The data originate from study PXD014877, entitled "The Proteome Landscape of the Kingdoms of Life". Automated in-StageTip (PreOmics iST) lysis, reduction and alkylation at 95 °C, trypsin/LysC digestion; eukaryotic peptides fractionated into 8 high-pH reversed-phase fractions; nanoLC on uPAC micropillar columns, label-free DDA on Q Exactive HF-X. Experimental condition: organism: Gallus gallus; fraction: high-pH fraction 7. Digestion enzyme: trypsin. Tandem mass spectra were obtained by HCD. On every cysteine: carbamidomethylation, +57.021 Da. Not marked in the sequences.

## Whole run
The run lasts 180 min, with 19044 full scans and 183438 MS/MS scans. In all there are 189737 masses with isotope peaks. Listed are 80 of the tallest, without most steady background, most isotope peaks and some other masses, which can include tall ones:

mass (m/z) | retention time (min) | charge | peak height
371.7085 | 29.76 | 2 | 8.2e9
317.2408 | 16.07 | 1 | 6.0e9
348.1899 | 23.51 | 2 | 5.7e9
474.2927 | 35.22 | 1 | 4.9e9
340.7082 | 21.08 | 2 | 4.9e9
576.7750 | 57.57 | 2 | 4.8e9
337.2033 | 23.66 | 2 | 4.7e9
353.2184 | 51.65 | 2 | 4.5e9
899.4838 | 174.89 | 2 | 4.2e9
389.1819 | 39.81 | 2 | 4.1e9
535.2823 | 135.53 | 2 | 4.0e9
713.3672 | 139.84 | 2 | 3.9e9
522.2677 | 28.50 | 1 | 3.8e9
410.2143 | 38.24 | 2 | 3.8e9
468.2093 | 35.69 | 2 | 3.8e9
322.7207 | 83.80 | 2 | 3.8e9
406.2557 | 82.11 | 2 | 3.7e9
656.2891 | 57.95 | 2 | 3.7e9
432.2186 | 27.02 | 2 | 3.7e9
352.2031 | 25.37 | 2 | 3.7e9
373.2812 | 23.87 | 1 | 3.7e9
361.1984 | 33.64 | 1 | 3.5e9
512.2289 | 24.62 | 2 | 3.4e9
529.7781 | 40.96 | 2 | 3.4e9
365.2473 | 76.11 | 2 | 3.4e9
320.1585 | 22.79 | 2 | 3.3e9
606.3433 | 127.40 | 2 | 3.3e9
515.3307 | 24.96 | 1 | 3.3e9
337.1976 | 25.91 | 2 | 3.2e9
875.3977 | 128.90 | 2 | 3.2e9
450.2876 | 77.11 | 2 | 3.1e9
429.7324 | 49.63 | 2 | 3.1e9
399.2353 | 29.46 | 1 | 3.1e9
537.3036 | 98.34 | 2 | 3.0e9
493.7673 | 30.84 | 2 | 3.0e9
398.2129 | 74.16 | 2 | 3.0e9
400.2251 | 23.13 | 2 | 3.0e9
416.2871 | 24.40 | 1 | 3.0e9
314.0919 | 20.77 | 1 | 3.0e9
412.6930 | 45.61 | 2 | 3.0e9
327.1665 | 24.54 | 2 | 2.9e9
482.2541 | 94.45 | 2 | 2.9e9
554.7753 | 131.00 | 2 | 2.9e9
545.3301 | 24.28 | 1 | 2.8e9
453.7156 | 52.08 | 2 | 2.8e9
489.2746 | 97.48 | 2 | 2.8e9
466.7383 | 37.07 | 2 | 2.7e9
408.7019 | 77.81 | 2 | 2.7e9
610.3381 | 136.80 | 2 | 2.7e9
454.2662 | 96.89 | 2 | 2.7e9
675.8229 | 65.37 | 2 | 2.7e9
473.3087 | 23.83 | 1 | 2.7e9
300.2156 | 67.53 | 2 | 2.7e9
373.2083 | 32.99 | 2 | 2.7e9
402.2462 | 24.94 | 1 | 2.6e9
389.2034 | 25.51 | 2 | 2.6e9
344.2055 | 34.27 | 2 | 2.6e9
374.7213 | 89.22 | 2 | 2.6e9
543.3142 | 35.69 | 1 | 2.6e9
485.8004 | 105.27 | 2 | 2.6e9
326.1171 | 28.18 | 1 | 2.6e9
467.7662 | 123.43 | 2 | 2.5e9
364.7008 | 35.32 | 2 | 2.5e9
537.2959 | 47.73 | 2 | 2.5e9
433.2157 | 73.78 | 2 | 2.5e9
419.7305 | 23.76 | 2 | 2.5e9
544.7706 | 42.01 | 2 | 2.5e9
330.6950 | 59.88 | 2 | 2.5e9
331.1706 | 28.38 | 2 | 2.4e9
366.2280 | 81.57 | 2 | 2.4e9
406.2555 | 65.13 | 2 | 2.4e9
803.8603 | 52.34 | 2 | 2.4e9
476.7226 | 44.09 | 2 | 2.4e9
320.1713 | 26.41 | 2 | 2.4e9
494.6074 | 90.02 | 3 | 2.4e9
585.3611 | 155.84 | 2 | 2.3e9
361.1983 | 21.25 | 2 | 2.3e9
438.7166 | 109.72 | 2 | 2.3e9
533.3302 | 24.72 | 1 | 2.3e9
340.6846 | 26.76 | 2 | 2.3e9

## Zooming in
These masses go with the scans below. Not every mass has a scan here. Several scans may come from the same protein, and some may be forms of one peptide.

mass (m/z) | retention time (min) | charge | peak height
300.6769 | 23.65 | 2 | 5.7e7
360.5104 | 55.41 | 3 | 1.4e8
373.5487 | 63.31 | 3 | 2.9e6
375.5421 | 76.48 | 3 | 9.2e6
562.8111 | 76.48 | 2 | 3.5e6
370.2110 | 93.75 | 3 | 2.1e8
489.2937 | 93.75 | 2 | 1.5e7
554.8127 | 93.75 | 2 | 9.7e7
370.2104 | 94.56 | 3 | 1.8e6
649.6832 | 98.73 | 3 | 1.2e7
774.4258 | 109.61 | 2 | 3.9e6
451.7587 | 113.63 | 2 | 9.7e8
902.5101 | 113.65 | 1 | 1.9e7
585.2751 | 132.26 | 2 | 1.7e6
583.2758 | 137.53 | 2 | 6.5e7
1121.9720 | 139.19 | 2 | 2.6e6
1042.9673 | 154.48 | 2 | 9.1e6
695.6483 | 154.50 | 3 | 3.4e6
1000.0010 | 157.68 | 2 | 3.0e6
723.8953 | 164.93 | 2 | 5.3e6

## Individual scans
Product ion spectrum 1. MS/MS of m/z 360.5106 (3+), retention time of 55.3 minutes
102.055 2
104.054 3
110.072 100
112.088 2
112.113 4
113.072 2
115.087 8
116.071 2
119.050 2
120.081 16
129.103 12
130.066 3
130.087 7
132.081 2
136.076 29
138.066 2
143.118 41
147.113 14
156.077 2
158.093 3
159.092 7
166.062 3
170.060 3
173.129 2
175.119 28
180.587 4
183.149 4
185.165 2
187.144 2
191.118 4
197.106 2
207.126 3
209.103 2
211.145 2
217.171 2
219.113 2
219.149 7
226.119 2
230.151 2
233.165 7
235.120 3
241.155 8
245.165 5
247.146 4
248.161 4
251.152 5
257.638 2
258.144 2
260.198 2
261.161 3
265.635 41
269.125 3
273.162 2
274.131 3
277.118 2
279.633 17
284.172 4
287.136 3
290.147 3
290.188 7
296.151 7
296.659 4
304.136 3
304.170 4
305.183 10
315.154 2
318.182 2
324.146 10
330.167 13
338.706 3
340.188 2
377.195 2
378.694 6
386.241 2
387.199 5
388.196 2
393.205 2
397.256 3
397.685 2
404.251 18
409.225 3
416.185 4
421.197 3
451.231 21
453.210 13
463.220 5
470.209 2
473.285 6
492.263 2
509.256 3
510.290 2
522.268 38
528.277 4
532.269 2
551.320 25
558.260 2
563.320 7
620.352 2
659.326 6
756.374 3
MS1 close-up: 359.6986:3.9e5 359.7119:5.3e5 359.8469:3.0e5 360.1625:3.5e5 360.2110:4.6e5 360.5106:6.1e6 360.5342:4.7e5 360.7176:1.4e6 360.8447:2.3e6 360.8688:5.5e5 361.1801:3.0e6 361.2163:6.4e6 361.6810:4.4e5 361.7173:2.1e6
Assignment: unidentified

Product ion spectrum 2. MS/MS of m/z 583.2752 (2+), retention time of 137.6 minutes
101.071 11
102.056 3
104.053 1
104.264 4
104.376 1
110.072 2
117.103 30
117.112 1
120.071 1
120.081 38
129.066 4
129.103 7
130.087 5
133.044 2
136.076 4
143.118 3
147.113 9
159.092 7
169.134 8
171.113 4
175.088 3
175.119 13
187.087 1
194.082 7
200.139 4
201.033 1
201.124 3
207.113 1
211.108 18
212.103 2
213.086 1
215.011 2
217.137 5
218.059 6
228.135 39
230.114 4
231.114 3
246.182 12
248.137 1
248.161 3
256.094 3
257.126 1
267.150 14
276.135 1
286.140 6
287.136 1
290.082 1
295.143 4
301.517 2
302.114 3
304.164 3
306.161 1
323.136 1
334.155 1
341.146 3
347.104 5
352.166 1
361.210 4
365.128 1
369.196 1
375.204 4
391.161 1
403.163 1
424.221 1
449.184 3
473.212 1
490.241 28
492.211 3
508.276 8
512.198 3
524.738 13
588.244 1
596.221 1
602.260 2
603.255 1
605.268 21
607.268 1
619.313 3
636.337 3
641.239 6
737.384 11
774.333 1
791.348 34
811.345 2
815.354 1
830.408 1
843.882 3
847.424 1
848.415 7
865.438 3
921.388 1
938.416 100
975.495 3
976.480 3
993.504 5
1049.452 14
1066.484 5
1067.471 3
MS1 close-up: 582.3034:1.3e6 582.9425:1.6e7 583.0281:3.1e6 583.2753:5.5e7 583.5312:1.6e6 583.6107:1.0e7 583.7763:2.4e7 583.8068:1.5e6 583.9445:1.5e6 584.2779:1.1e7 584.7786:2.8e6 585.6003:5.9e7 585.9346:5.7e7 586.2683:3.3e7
Assignment: VQFWDWER (prob. 0.99)
From: UTP4 small subunit processome component (UTP4, A0A8V0XWI9)
Interpreted peaks: {"938.42": "y6", "228.14": "b2", "120.08": "imm F", "791.35": "y5", "490.24": "y3", "605.27": "y4", "211.11": "b2-NH3", "1049.45": "y7-NH3", "175.12": "y1", "524.74": "y7-H2O++", "101.07": "imm Q", "159.09": "imm W", "1066.48": "y7", "200.14": "a2", "375.20": "b3", "449.18": "int. FWD", "102.06": "imm E", "302.11": "int. WD", "304.16": "y2", "588.24": "y4-NH3", "276.14": "int. QF", "306.16": "int. FW-CO", "287.14": "y2-NH3", "473.21": "y3-NH3", "921.39": "y6-NH3", "334.16": "int. FW"}
Looks chimeric with: FFGCELGAQTQFDVK, 3+, precursor 582.94. Ions: y1 147.11, y2 246.18, b2 295.14, b3 352.17, y3 361.21, y4 508.28, b4 512.20, y5 636.34, b5 641.24, y6 737.38, b7 811.35, y7 865.44, y9 993.50

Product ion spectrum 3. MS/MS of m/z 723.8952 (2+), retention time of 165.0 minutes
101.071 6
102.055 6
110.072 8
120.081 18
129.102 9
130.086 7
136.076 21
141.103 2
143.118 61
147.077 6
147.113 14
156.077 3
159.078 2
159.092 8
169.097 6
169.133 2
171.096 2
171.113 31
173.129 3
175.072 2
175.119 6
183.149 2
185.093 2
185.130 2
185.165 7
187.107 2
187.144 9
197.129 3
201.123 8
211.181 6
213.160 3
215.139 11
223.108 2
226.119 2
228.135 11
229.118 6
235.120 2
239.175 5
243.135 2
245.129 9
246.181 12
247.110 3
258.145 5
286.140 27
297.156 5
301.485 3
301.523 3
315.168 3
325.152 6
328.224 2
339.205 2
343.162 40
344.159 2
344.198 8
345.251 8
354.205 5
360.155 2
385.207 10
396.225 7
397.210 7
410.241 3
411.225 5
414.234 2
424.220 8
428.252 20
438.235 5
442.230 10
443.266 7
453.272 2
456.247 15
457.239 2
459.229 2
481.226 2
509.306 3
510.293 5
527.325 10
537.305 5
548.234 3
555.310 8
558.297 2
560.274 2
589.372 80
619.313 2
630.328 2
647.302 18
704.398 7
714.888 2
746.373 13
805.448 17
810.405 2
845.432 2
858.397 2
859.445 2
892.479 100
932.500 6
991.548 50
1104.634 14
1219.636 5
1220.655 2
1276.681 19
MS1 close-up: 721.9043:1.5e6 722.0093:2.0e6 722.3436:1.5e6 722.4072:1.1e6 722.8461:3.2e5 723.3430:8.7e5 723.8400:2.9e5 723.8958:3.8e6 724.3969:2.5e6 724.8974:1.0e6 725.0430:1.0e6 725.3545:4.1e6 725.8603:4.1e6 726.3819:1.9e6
Assignment: GIGDLVSTDPFVVK (prob. 0.99)
From: Exonuclease 3'-5' domain-containing protein 2 (EXD2, A0A8V0Z6W7)
Interpreted peaks: {"892.48": "y8", "589.37": "y5", "143.12": "a2", "991.55": "y9", "343.16": "b4", "171.11": "b2", "286.14": "int. IGD", "428.25": "a5", "1276.68": "y12", "120.08": "imm F", "805.45": "y7", "456.25": "b5", "1104.63": "y10", "147.11": "y1", "246.18": "y2", "228.14": "b3", "385.21": "int. GDLV", "245.13": "int. PF", "129.10": "y1-H2O", "201.12": "int. DL-CO", "555.31": "b6", "345.25": "y3", "344.20": "int. PFV", "185.17": "int. LV-CO", "443.27": "int. PFVV", "704.40": "y6", "130.09": "y1-NH3", "229.12": "int. DL", "169.10": "int. VS-H2O", "325.15": "b4-H2O", "537.31": "b6-H2O", "438.24": "b5-H2O", "315.17": "a4", "213.16": "int. LV", "360.16": "int. DPF", "630.33": "y12-NH3++", "187.11": "int. VS", "714.89": "precursor-H2O++", "328.22": "y3-NH3"}

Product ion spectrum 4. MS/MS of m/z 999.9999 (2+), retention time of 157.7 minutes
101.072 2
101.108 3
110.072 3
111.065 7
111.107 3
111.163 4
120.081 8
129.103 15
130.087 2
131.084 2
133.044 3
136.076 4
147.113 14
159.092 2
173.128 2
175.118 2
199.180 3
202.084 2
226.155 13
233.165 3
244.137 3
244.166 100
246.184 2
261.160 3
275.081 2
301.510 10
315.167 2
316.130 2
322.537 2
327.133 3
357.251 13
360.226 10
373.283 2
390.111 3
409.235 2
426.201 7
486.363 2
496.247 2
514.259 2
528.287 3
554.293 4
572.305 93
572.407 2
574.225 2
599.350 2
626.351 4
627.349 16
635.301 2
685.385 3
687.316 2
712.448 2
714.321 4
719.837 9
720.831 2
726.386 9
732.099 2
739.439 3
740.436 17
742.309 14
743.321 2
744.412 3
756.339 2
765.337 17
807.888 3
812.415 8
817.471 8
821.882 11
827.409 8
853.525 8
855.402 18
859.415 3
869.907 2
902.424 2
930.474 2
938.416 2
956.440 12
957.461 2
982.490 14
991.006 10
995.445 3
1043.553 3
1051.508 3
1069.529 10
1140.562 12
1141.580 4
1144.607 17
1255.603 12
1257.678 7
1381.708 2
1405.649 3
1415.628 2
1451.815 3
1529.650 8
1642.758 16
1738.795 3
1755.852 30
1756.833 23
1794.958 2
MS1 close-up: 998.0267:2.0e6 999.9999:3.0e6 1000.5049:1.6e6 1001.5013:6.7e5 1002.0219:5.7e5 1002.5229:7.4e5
Assignment: unidentified

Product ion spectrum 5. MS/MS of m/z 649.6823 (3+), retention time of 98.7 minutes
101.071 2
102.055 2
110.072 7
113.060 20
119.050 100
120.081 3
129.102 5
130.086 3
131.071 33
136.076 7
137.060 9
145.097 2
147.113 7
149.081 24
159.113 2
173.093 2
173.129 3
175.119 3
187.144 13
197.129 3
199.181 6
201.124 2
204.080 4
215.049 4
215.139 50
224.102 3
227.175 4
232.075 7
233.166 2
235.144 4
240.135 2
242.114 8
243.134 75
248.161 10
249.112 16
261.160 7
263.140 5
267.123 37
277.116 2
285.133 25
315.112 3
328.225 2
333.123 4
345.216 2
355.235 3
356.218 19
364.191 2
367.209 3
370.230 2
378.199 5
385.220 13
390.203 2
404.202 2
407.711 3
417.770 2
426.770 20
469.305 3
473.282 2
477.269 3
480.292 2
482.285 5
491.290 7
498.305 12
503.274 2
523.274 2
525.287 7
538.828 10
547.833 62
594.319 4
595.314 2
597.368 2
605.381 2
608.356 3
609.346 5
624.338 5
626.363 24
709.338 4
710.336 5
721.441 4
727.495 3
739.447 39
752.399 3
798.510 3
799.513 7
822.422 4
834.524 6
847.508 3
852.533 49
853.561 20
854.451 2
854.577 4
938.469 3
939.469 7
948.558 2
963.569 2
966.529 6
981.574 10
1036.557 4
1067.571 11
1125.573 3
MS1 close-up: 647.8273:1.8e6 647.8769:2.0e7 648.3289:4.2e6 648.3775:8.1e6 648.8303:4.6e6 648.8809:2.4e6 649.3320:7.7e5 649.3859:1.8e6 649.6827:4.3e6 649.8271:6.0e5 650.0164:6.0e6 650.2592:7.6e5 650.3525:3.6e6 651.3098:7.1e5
Assignment: TISAPVGPPKDMYVVENK selected as M+2 (prob. 0.25)
From: Protein Mdm4 (MDM4, A0A8V1A318), if the peptide is right
Interpreted peaks: {"215.14": "b2", "626.36": "b7", "187.14": "a2", "261.16": "y2", "136.08": "imm Y", "147.11": "y1", "129.10": "y1-H2O", "822.42": "y15++", "608.36": "b7-H2O", "197.13": "b2-H2O", "1125.57": "y9", "130.09": "y1-NH3", "102.06": "imm E", "390.20": "y3", "948.56": "b10"}

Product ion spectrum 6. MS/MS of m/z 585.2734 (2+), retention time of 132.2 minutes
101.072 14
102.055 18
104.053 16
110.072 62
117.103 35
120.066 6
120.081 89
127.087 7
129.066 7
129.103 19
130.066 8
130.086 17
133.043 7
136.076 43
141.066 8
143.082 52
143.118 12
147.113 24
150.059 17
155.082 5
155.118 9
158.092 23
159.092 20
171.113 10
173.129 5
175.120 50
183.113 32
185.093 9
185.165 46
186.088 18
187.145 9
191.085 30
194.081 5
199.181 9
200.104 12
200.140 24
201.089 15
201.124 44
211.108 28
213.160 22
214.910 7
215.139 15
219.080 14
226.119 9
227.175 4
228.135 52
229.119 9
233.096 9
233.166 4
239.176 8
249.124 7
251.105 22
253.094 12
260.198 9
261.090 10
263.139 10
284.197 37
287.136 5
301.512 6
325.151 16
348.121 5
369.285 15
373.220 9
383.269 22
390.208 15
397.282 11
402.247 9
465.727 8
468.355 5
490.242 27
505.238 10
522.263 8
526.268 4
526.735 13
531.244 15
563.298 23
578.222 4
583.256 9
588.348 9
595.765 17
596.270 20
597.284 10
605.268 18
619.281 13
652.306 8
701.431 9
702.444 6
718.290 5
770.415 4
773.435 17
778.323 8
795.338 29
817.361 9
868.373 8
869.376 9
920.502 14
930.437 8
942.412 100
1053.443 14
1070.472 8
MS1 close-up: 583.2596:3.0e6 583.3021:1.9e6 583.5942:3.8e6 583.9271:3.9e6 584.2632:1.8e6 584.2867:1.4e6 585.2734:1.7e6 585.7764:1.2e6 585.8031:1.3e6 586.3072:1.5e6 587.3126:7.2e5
Relative to scan 2, the neutral mass is about 4.00 Da heavier. Recurring here: that scan's b2, y1, y3 and y4. Shifted by that mass: scan 2's y5 to 795.34, y6 to 942.41, y7 to 1070.47.
Assignment: VQFW[Trp->Kynurenin]DWER (prob. 0.90)
From: UTP4 small subunit processome component (UTP4, A0A8V0XWI9)
Interpreted peaks: {"942.41": "y6", "120.08": "imm F", "228.14": "b2", "175.12": "y1", "795.34": "y5", "211.11": "b2-NH3", "490.24": "y3", "200.14": "a2", "158.09": "y1-NH3", "159.09": "imm W", "605.27": "y4", "102.06": "imm E", "1053.44": "y7-NH3", "101.07": "imm Q", "526.74": "y7-H2O++", "1070.47": "y7", "778.32": "y5-NH3", "287.14": "y2-NH3"}

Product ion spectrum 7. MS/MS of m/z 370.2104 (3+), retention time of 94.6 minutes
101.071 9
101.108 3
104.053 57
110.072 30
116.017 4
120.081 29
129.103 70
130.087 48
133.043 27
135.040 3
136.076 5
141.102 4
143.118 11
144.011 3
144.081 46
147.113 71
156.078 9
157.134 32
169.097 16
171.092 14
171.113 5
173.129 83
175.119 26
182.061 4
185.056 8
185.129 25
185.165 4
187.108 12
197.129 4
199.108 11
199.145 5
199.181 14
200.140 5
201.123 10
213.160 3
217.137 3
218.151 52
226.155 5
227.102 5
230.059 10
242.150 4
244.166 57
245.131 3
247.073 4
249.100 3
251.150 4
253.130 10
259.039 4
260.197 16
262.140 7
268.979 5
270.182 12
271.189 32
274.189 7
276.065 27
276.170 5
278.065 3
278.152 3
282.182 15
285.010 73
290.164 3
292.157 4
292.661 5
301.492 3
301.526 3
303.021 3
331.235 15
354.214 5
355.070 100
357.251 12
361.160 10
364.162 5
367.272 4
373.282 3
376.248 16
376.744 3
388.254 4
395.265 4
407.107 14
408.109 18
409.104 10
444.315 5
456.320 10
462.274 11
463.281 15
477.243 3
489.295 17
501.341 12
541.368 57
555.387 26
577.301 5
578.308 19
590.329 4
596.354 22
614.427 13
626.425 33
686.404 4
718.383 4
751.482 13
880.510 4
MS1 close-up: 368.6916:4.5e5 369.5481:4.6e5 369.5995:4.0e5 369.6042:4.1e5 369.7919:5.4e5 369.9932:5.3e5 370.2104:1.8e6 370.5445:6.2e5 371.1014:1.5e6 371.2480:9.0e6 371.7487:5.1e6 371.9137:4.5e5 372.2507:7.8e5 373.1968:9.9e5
Assignment: MPEHLLQLK (prob. 0.99)
From: UTP4 small subunit processome component (UTP4, A0A8V0XWI9)
Interpreted peaks: {"147.11": "y1", "129.10": "y1-H2O", "104.05": "imm M", "130.09": "y1-NH3", "110.07": "imm H", "489.30": "y8++", "260.20": "y2", "376.25": "y6++", "751.48": "y6", "614.43": "y5", "501.34": "y4", "101.07": "imm Q", "880.51": "y7", "388.25": "y3", "101.11": "imm K"}

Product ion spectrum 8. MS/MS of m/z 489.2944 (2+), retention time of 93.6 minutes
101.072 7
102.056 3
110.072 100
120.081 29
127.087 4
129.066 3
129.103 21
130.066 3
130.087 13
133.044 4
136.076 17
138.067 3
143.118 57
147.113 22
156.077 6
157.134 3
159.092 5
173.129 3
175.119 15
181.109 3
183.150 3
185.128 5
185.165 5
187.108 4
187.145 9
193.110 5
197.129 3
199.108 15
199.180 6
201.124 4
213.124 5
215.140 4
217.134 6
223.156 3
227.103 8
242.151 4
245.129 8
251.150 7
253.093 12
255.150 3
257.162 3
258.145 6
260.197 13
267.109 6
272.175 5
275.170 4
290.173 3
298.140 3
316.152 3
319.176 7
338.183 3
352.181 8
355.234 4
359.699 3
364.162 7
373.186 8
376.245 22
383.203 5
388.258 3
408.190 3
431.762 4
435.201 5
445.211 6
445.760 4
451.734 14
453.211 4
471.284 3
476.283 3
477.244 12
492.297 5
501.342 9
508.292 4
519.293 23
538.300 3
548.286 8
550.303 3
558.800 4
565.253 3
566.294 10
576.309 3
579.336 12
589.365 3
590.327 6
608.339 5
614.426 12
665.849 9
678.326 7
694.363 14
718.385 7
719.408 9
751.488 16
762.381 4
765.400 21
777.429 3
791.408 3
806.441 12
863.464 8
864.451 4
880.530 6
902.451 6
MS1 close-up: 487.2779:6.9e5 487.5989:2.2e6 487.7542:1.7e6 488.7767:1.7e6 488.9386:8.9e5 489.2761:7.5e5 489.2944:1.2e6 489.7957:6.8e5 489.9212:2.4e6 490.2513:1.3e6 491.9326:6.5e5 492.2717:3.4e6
Relative to scan 7, this peptide measures about 131.04 Da lighter. The peaks in common include scan 7's y1, y2, y3, y4, y5, y6, y6++ and y7.
Assignment: PEHLLQLK (prob. 0.99)
From: UTP4 small subunit processome component (UTP4, A0A8V0XWI9)
Interpreted peaks: {"110.07": "imm H", "147.11": "y1", "376.25": "y6++", "129.10": "y1-H2O", "751.49": "y6", "199.11": "a2", "260.20": "y2", "130.09": "y1-NH3", "477.24": "b4", "614.43": "y5", "501.34": "y4", "227.10": "b2", "718.39": "b6", "101.07": "imm Q", "364.16": "b3", "880.53": "y7", "590.33": "b5", "492.30": "int. HLLQ", "355.23": "int. LLQ", "431.76": "y7-H2O++", "388.26": "y3", "102.06": "imm E", "359.70": "b6++"}

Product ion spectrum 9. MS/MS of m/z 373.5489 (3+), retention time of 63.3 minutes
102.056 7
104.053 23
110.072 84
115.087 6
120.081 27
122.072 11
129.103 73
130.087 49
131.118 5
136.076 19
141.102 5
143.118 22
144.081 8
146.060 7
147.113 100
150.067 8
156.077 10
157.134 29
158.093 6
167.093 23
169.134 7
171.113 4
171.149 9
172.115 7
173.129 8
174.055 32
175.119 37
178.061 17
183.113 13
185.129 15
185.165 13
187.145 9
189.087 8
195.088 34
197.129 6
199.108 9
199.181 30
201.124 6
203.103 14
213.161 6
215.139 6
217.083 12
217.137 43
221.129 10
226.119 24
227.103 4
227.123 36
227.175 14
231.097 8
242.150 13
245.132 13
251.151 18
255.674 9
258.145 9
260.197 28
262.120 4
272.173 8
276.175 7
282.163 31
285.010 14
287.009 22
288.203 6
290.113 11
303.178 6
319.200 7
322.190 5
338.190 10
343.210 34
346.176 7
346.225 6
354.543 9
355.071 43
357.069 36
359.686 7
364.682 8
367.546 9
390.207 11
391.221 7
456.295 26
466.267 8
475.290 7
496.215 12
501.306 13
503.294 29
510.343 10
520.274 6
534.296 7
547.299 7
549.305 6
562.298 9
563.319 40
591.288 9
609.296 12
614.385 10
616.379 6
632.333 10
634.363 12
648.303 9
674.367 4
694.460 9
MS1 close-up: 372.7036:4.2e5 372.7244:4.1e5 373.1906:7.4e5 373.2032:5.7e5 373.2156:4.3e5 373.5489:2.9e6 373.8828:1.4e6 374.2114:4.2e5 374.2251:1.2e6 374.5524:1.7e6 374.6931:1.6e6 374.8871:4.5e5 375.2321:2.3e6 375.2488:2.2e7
Assignment: GHTEALHLLK (prob. 0.99)
From: Tripartite motif containing 62 (ERMAP, A0A8V0Z4D1)
Interpreted peaks: {"147.11": "y1", "110.07": "imm H", "129.10": "y1-H2O", "130.09": "y1-NH3", "195.09": "b2", "260.20": "y2", "167.09": "a2", "496.22": "b5", "609.30": "b6", "510.34": "y4", "255.67": "y4++", "591.29": "b6-H2O", "354.54": "y9+++", "367.55": "precursor-H2O+++", "187.15": "y3++", "694.46": "y6", "364.68": "b7-H2O++", "102.06": "imm E", "322.19": "int. ALH"}

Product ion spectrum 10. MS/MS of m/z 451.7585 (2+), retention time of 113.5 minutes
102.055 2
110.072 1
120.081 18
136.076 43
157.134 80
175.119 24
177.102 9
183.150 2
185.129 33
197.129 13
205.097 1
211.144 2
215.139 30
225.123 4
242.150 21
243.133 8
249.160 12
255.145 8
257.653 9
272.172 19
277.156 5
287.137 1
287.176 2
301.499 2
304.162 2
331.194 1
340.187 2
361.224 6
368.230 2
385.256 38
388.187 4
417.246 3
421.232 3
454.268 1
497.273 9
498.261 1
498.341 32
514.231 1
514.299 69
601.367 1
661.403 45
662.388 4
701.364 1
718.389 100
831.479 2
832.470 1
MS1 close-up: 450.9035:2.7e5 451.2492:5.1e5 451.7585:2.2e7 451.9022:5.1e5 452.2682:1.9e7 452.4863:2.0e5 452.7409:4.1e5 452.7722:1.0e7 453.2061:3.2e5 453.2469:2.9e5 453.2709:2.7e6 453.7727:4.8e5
Assignment: ALGFPLER (prob. 0.90)
Interpreted peaks: {"718.39": "y6", "157.13": "a2", "514.30": "y4", "185.13": "b2", "215.14": "int. LE-CO", "175.12": "y1", "242.15": "b3", "120.08": "imm F", "497.27": "y4-NH3", "257.65": "y4++", "177.10": "int. GF-CO", "243.13": "int. LE", "225.12": "int. LE-H2O", "417.25": "y3", "183.15": "int. PL-CO", "831.48": "y7", "340.19": "int. PLE", "102.06": "imm E", "211.14": "int. PL", "304.16": "y2", "205.10": "int. GF", "701.36": "y6-NH3", "287.14": "y2-NH3"}

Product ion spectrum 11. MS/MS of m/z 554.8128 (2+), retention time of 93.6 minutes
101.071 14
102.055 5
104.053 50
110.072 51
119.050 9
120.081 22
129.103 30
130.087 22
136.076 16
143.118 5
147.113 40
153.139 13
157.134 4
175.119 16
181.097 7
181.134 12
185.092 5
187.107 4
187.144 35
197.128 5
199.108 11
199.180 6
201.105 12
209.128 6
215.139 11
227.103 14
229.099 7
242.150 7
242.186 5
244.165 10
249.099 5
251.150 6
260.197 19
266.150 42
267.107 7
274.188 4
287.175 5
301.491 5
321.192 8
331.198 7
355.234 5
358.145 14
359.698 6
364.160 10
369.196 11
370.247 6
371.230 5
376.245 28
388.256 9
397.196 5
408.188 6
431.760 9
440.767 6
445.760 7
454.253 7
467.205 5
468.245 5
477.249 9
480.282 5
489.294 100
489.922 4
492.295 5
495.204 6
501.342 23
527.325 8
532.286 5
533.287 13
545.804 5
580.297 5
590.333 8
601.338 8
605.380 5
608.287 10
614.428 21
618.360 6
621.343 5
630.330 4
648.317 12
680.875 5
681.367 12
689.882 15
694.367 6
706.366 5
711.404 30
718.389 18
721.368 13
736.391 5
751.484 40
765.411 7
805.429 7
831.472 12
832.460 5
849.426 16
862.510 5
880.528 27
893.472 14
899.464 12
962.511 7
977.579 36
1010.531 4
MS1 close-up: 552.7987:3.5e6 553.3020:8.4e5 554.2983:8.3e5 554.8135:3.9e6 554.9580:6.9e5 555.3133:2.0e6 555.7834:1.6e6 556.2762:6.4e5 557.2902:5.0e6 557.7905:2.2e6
Same neutral mass as scan 7, at another charge. Recurring here: scan 7's y2, y3, y4, y5, y6, y6++, y7 and y8++.
Assignment: MPEHLLQLK (prob. 0.99)
From: UTP4 small subunit processome component (UTP4, A0A8V0XWI9)
Interpreted peaks: {"489.29": "y8++", "110.07": "imm H", "104.05": "imm M", "147.11": "y1", "751.48": "y6", "977.58": "y8", "129.10": "y1-H2O", "376.25": "y6++", "880.53": "y7", "501.34": "y4", "130.09": "y1-NH3", "614.43": "y5", "260.20": "y2", "718.39": "int. PEHLLQ", "849.43": "b7", "358.15": "b3", "227.10": "int. PE", "101.07": "imm Q", "721.37": "b6", "201.11": "a2", "199.11": "int. PE-CO", "608.29": "b5", "364.16": "int. PEH", "477.25": "int. PEHL", "388.26": "y3", "431.76": "y7-H2O++", "590.33": "int. PEHLL", "229.10": "b2", "267.11": "int. EH", "242.15": "int. LQ", "962.51": "b8", "251.15": "int. HL", "440.77": "y7++", "370.25": "y3-H2O", "495.20": "b4", "545.80": "precursor-H2O++", "355.23": "int. LLQ", "371.23": "y3-NH3", "492.30": "int. HLLQ", "467.21": "a4", "249.10": "int. EH-H2O", "242.19": "y2-H2O", "862.51": "y7-H2O", "102.06": "imm E"}

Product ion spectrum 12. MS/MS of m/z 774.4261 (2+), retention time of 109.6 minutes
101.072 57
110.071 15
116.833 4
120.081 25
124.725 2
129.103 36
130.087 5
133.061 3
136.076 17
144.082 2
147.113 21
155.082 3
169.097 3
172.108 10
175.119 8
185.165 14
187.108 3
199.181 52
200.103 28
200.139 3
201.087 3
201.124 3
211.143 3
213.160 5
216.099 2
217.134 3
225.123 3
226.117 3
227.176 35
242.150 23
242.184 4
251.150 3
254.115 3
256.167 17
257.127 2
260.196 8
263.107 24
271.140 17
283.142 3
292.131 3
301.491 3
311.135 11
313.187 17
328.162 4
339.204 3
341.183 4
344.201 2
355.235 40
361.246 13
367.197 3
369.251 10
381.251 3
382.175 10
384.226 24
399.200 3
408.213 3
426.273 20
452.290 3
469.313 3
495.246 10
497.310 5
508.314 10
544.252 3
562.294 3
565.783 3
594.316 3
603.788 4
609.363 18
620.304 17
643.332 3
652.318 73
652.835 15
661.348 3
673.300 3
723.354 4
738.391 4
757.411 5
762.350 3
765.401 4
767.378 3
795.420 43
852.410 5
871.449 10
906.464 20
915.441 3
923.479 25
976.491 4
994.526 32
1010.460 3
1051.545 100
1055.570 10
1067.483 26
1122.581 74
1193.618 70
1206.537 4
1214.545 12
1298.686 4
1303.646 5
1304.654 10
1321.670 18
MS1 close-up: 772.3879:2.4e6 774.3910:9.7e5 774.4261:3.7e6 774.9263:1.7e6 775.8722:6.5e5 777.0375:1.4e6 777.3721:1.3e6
Assignment: ILQAAGAQGETFTLK (prob. 0.99)
From: Protein Mdm4 (MDM4, A0A8V1A318)
Interpreted peaks: {"1051.55": "y10", "1122.58": "y11", "1193.62": "y12", "101.07": "imm Q", "199.18": "a2", "795.42": "y7", "355.24": "b3", "129.10": "y1-H2O", "227.18": "b2", "994.53": "y9", "200.10": "int. QA", "120.08": "imm F", "923.48": "y8", "384.23": "int. LQAA", "242.15": "int. LQ", "147.11": "y1", "906.46": "y8-NH3", "426.27": "b4", "1321.67": "y13", "609.36": "y5", "313.19": "int. LQA", "271.14": "int. QAA", "652.84": "y13-NH3++", "361.25": "y3", "172.11": "int. QA-CO", "1304.65": "y13-NH3", "508.31": "y4", "260.20": "y2", "497.31": "b5", "130.09": "y1-NH3", "328.16": "int. QAAG", "469.31": "a5", "661.35": "y13++", "257.13": "int. GAQ"}

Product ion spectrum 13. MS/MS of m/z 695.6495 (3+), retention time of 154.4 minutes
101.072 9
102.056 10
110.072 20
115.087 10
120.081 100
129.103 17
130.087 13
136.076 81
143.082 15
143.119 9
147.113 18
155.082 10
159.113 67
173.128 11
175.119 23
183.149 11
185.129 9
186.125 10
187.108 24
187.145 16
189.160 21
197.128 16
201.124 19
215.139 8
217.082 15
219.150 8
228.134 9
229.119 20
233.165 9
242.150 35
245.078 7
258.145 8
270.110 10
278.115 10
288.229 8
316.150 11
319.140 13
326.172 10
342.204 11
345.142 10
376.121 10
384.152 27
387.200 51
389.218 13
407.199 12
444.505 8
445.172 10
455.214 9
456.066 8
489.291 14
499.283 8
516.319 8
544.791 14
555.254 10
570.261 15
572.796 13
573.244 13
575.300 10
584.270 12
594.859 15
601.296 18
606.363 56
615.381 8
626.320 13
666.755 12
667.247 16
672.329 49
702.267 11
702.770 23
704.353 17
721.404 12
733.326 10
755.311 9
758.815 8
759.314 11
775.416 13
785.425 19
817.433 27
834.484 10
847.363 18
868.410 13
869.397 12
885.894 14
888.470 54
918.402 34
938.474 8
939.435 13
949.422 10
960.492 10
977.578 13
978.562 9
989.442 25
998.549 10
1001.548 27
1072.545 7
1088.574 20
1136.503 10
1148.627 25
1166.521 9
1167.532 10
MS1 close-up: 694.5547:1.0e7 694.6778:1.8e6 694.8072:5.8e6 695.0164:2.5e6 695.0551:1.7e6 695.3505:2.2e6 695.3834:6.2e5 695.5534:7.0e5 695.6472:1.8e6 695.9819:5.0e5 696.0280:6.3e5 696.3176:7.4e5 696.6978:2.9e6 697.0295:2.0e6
Assignment: TDGAVEVYNFAANYYMEK (prob. 0.99)
From: UTP4 small subunit processome component (UTP4, A0A8V0XWI9)
Interpreted peaks: {"120.08": "imm F", "136.08": "imm Y", "672.33": "b7", "918.40": "y7", "989.44": "y8", "147.11": "y1", "847.36": "y6", "129.10": "y1-H2O", "217.08": "b2", "570.26": "y4", "573.24": "b6", "130.09": "y1-NH3", "407.20": "y3", "949.42": "b9", "102.06": "imm E", "733.33": "y5", "345.14": "b4", "1167.53": "b11", "1136.50": "y9", "228.13": "int. GAV", "258.15": "y2-H2O"}

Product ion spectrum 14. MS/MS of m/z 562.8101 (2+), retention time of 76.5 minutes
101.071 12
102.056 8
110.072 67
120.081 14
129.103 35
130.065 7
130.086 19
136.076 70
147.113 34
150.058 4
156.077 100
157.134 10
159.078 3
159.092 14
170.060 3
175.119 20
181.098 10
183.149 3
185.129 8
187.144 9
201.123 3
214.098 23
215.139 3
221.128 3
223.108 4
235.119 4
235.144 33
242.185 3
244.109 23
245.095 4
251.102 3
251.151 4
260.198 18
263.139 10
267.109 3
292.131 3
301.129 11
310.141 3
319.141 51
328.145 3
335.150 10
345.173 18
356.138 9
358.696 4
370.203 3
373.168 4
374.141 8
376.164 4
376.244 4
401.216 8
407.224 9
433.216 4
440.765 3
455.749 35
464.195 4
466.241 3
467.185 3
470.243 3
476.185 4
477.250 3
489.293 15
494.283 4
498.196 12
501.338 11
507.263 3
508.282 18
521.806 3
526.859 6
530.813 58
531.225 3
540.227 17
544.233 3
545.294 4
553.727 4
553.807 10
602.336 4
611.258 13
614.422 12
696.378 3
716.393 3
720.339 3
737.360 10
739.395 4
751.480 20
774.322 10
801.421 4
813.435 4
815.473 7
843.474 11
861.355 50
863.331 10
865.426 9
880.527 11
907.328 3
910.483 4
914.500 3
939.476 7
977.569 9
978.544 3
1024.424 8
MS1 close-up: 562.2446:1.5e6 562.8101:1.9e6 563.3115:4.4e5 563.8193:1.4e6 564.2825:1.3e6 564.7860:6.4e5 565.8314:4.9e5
Relative to scan 11, the neutral mass is about 15.99 Da heavier. Recurring here: that scan's y4, y5, y6, y6++, y7, y7++, y8 and y8++. Moved by the same mass: scan 11's b2 to 245.10, b3 to 374.14, b6 to 737.36, b7 to 865.43.
Assignment: M[Oxidation]PEHLLQLK (prob. 0.99)
From: UTP4 small subunit processome component (UTP4, A0A8V0XWI9)
Interpreted peaks: {"110.07": "imm H", "530.81": "precursor-CH4SO++", "129.10": "y1-H2O", "147.11": "y1", "751.48": "y6", "130.09": "y1-NH3", "260.20": "y2", "489.29": "y8++", "101.07": "imm Q", "614.42": "y5", "880.53": "y7", "501.34": "y4", "737.36": "b6", "181.10": "b2-CH4SO", "553.81": "precursor-H2O++", "865.43": "b7", "977.57": "y8", "374.14": "b3", "102.06": "imm E", "245.10": "b2", "376.24": "y6++", "433.22": "b7++", "801.42": "b7-CH4SO", "440.77": "y7++", "242.19": "y2-H2O", "310.14": "b3-CH4SO"}

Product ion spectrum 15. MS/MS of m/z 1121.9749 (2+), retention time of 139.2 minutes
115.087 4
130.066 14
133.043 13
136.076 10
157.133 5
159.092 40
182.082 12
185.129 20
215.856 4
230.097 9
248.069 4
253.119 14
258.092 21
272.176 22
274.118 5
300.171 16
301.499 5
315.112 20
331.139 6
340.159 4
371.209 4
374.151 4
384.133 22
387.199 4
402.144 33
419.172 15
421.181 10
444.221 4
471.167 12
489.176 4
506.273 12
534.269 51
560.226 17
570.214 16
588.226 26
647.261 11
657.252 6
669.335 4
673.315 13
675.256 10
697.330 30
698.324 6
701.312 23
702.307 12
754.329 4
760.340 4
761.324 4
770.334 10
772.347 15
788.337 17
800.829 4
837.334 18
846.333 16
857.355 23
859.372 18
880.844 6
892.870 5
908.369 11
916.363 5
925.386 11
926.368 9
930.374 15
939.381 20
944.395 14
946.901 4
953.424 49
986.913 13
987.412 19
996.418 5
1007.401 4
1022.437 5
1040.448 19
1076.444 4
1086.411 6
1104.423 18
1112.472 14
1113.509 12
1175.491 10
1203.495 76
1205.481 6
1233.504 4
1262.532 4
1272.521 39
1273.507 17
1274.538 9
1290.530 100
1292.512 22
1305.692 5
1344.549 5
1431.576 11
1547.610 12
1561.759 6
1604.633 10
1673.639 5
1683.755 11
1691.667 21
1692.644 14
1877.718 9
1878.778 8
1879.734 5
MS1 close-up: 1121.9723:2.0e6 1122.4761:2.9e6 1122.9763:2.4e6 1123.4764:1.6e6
Assignment: GPEHIYCSCVSPCGSWIAY (prob. 0.99)
From: UTP4 small subunit processome component (UTP4, A0A8V0XWI9)
Interpreted peaks: {"1290.53": "b11", "1203.50": "b10", "534.27": "b5", "953.42": "y8", "159.09": "imm W", "1272.52": "b11-H2O", "402.14": "int. SPCG", "697.33": "b6", "588.23": "int. PCGSW", "701.31": "int. PCGSWI", "857.36": "b7", "272.18": "int. WI-CO", "258.09": "int. PC", "1691.67": "b15", "939.38": "b16++", "185.13": "int. IA", "315.11": "int. PCG", "1040.45": "y9", "987.41": "b17-H2O++ M+1", "1104.42": "b9", "837.33": "b15-H2O++", "300.17": "int. WI", "846.33": "b15++", "930.37": "b16-H2O++", "944.40": "b8", "253.12": "y2", "133.04": "imm C(cam)", "986.91": "b17-H2O++", "182.08": "y1", "506.27": "a5", "1547.61": "b13", "421.18": "b4", "1604.63": "b14", "136.08": "imm Y", "230.10": "int. PC-CO", "1086.41": "b9-H2O", "331.14": "int. GSW", "274.12": "int. SW", "1673.64": "b15-H2O", "1022.44": "y9-H2O", "157.13": "int. IA-CO", "248.07": "int. CS", "1262.53": "a11", "371.21": "int. WIA", "669.34": "a6"}

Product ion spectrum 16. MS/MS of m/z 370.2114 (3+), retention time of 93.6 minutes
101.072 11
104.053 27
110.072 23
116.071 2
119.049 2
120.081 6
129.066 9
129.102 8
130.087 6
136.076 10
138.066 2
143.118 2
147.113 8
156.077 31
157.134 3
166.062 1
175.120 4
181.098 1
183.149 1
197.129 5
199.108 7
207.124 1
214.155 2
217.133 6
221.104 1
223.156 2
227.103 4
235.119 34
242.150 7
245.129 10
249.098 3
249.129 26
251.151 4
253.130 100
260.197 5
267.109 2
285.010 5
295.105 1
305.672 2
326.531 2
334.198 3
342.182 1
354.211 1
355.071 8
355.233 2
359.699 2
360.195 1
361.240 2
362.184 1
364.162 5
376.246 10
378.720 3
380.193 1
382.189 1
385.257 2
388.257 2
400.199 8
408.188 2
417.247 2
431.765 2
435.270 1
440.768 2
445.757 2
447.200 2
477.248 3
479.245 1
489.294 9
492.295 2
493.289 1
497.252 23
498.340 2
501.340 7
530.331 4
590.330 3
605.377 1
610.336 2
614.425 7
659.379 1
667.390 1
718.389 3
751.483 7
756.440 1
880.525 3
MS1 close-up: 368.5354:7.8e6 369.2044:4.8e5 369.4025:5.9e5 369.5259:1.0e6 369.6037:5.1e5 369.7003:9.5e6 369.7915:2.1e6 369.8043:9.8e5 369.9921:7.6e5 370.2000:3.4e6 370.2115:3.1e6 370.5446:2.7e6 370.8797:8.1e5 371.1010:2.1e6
Same neutral mass as scan 11, in a different charge state and at about the same time. Shared peaks include that scan's y3, y4, y5, y6, y6++, y7, y7++ and y8++.
Assignment: MPEHLLQLK (prob. 0.99)
From: UTP4 small subunit processome component (UTP4, A0A8V0XWI9)
Interpreted peaks: {"104.05": "imm M", "110.07": "imm H", "101.07": "imm Q", "376.25": "y6++", "489.29": "y8++", "147.11": "y1", "129.10": "y1-H2O", "501.34": "y4", "751.48": "y6", "614.43": "y5", "130.09": "y1-NH3", "364.16": "int. PEH", "260.20": "y2", "718.39": "int. PEHLLQ", "477.25": "int. PEHL", "880.53": "y7", "590.33": "int. PEHLL", "388.26": "y3", "355.23": "int. LLQ", "492.30": "int. HLLQ", "326.53": "y8+++", "440.77": "y7++", "431.77": "y7-H2O++", "362.18": "int. EHL-H2O", "380.19": "int. EHL"}

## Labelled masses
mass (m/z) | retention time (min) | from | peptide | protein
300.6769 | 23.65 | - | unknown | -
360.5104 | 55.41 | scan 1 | unknown | -
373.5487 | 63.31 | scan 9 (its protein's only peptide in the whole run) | GHTEALHLLK | ERMAP (rests on one peptide)
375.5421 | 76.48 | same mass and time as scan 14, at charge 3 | M[Oxidation]PEHLLQLK | UTP4
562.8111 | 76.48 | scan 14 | M[Oxidation]PEHLLQLK | UTP4
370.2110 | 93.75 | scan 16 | MPEHLLQLK | UTP4
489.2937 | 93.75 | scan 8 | PEHLLQLK | UTP4
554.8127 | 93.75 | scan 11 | MPEHLLQLK | UTP4
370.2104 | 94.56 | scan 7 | MPEHLLQLK | UTP4
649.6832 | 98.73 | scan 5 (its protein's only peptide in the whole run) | TISAPVGPPKDMYVVENK selected as M+2 (only a guess) | MDM4, if the peptide is right (rests on one peptide)
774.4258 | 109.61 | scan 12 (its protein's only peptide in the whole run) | ILQAAGAQGETFTLK | MDM4 (rests on one peptide)
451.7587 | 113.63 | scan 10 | ALGFPLER | -
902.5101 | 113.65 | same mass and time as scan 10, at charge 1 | ALGFPLER | -
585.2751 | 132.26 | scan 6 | VQFW[Trp->Kynurenin]DWER | UTP4
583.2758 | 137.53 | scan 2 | VQFWDWER | UTP4
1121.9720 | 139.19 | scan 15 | GPEHIYCSCVSPCGSWIAY | UTP4
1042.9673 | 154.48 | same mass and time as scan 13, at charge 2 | TDGAVEVYNFAANYYMEK | UTP4
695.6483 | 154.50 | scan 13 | TDGAVEVYNFAANYYMEK | UTP4
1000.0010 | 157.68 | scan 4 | unknown | -
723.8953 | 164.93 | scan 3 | GIGDLVSTDPFVVK | EXD2

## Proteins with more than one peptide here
- Scans 2, 6, 7, 8, 11, 13, 14, 15 and 16: 5 peptides of UTP4 small subunit processome component (UTP4, A0A8V0XWI9). These scans cover residues 36-53, 212-219, 372-380 and 383-401 of its 684 residues.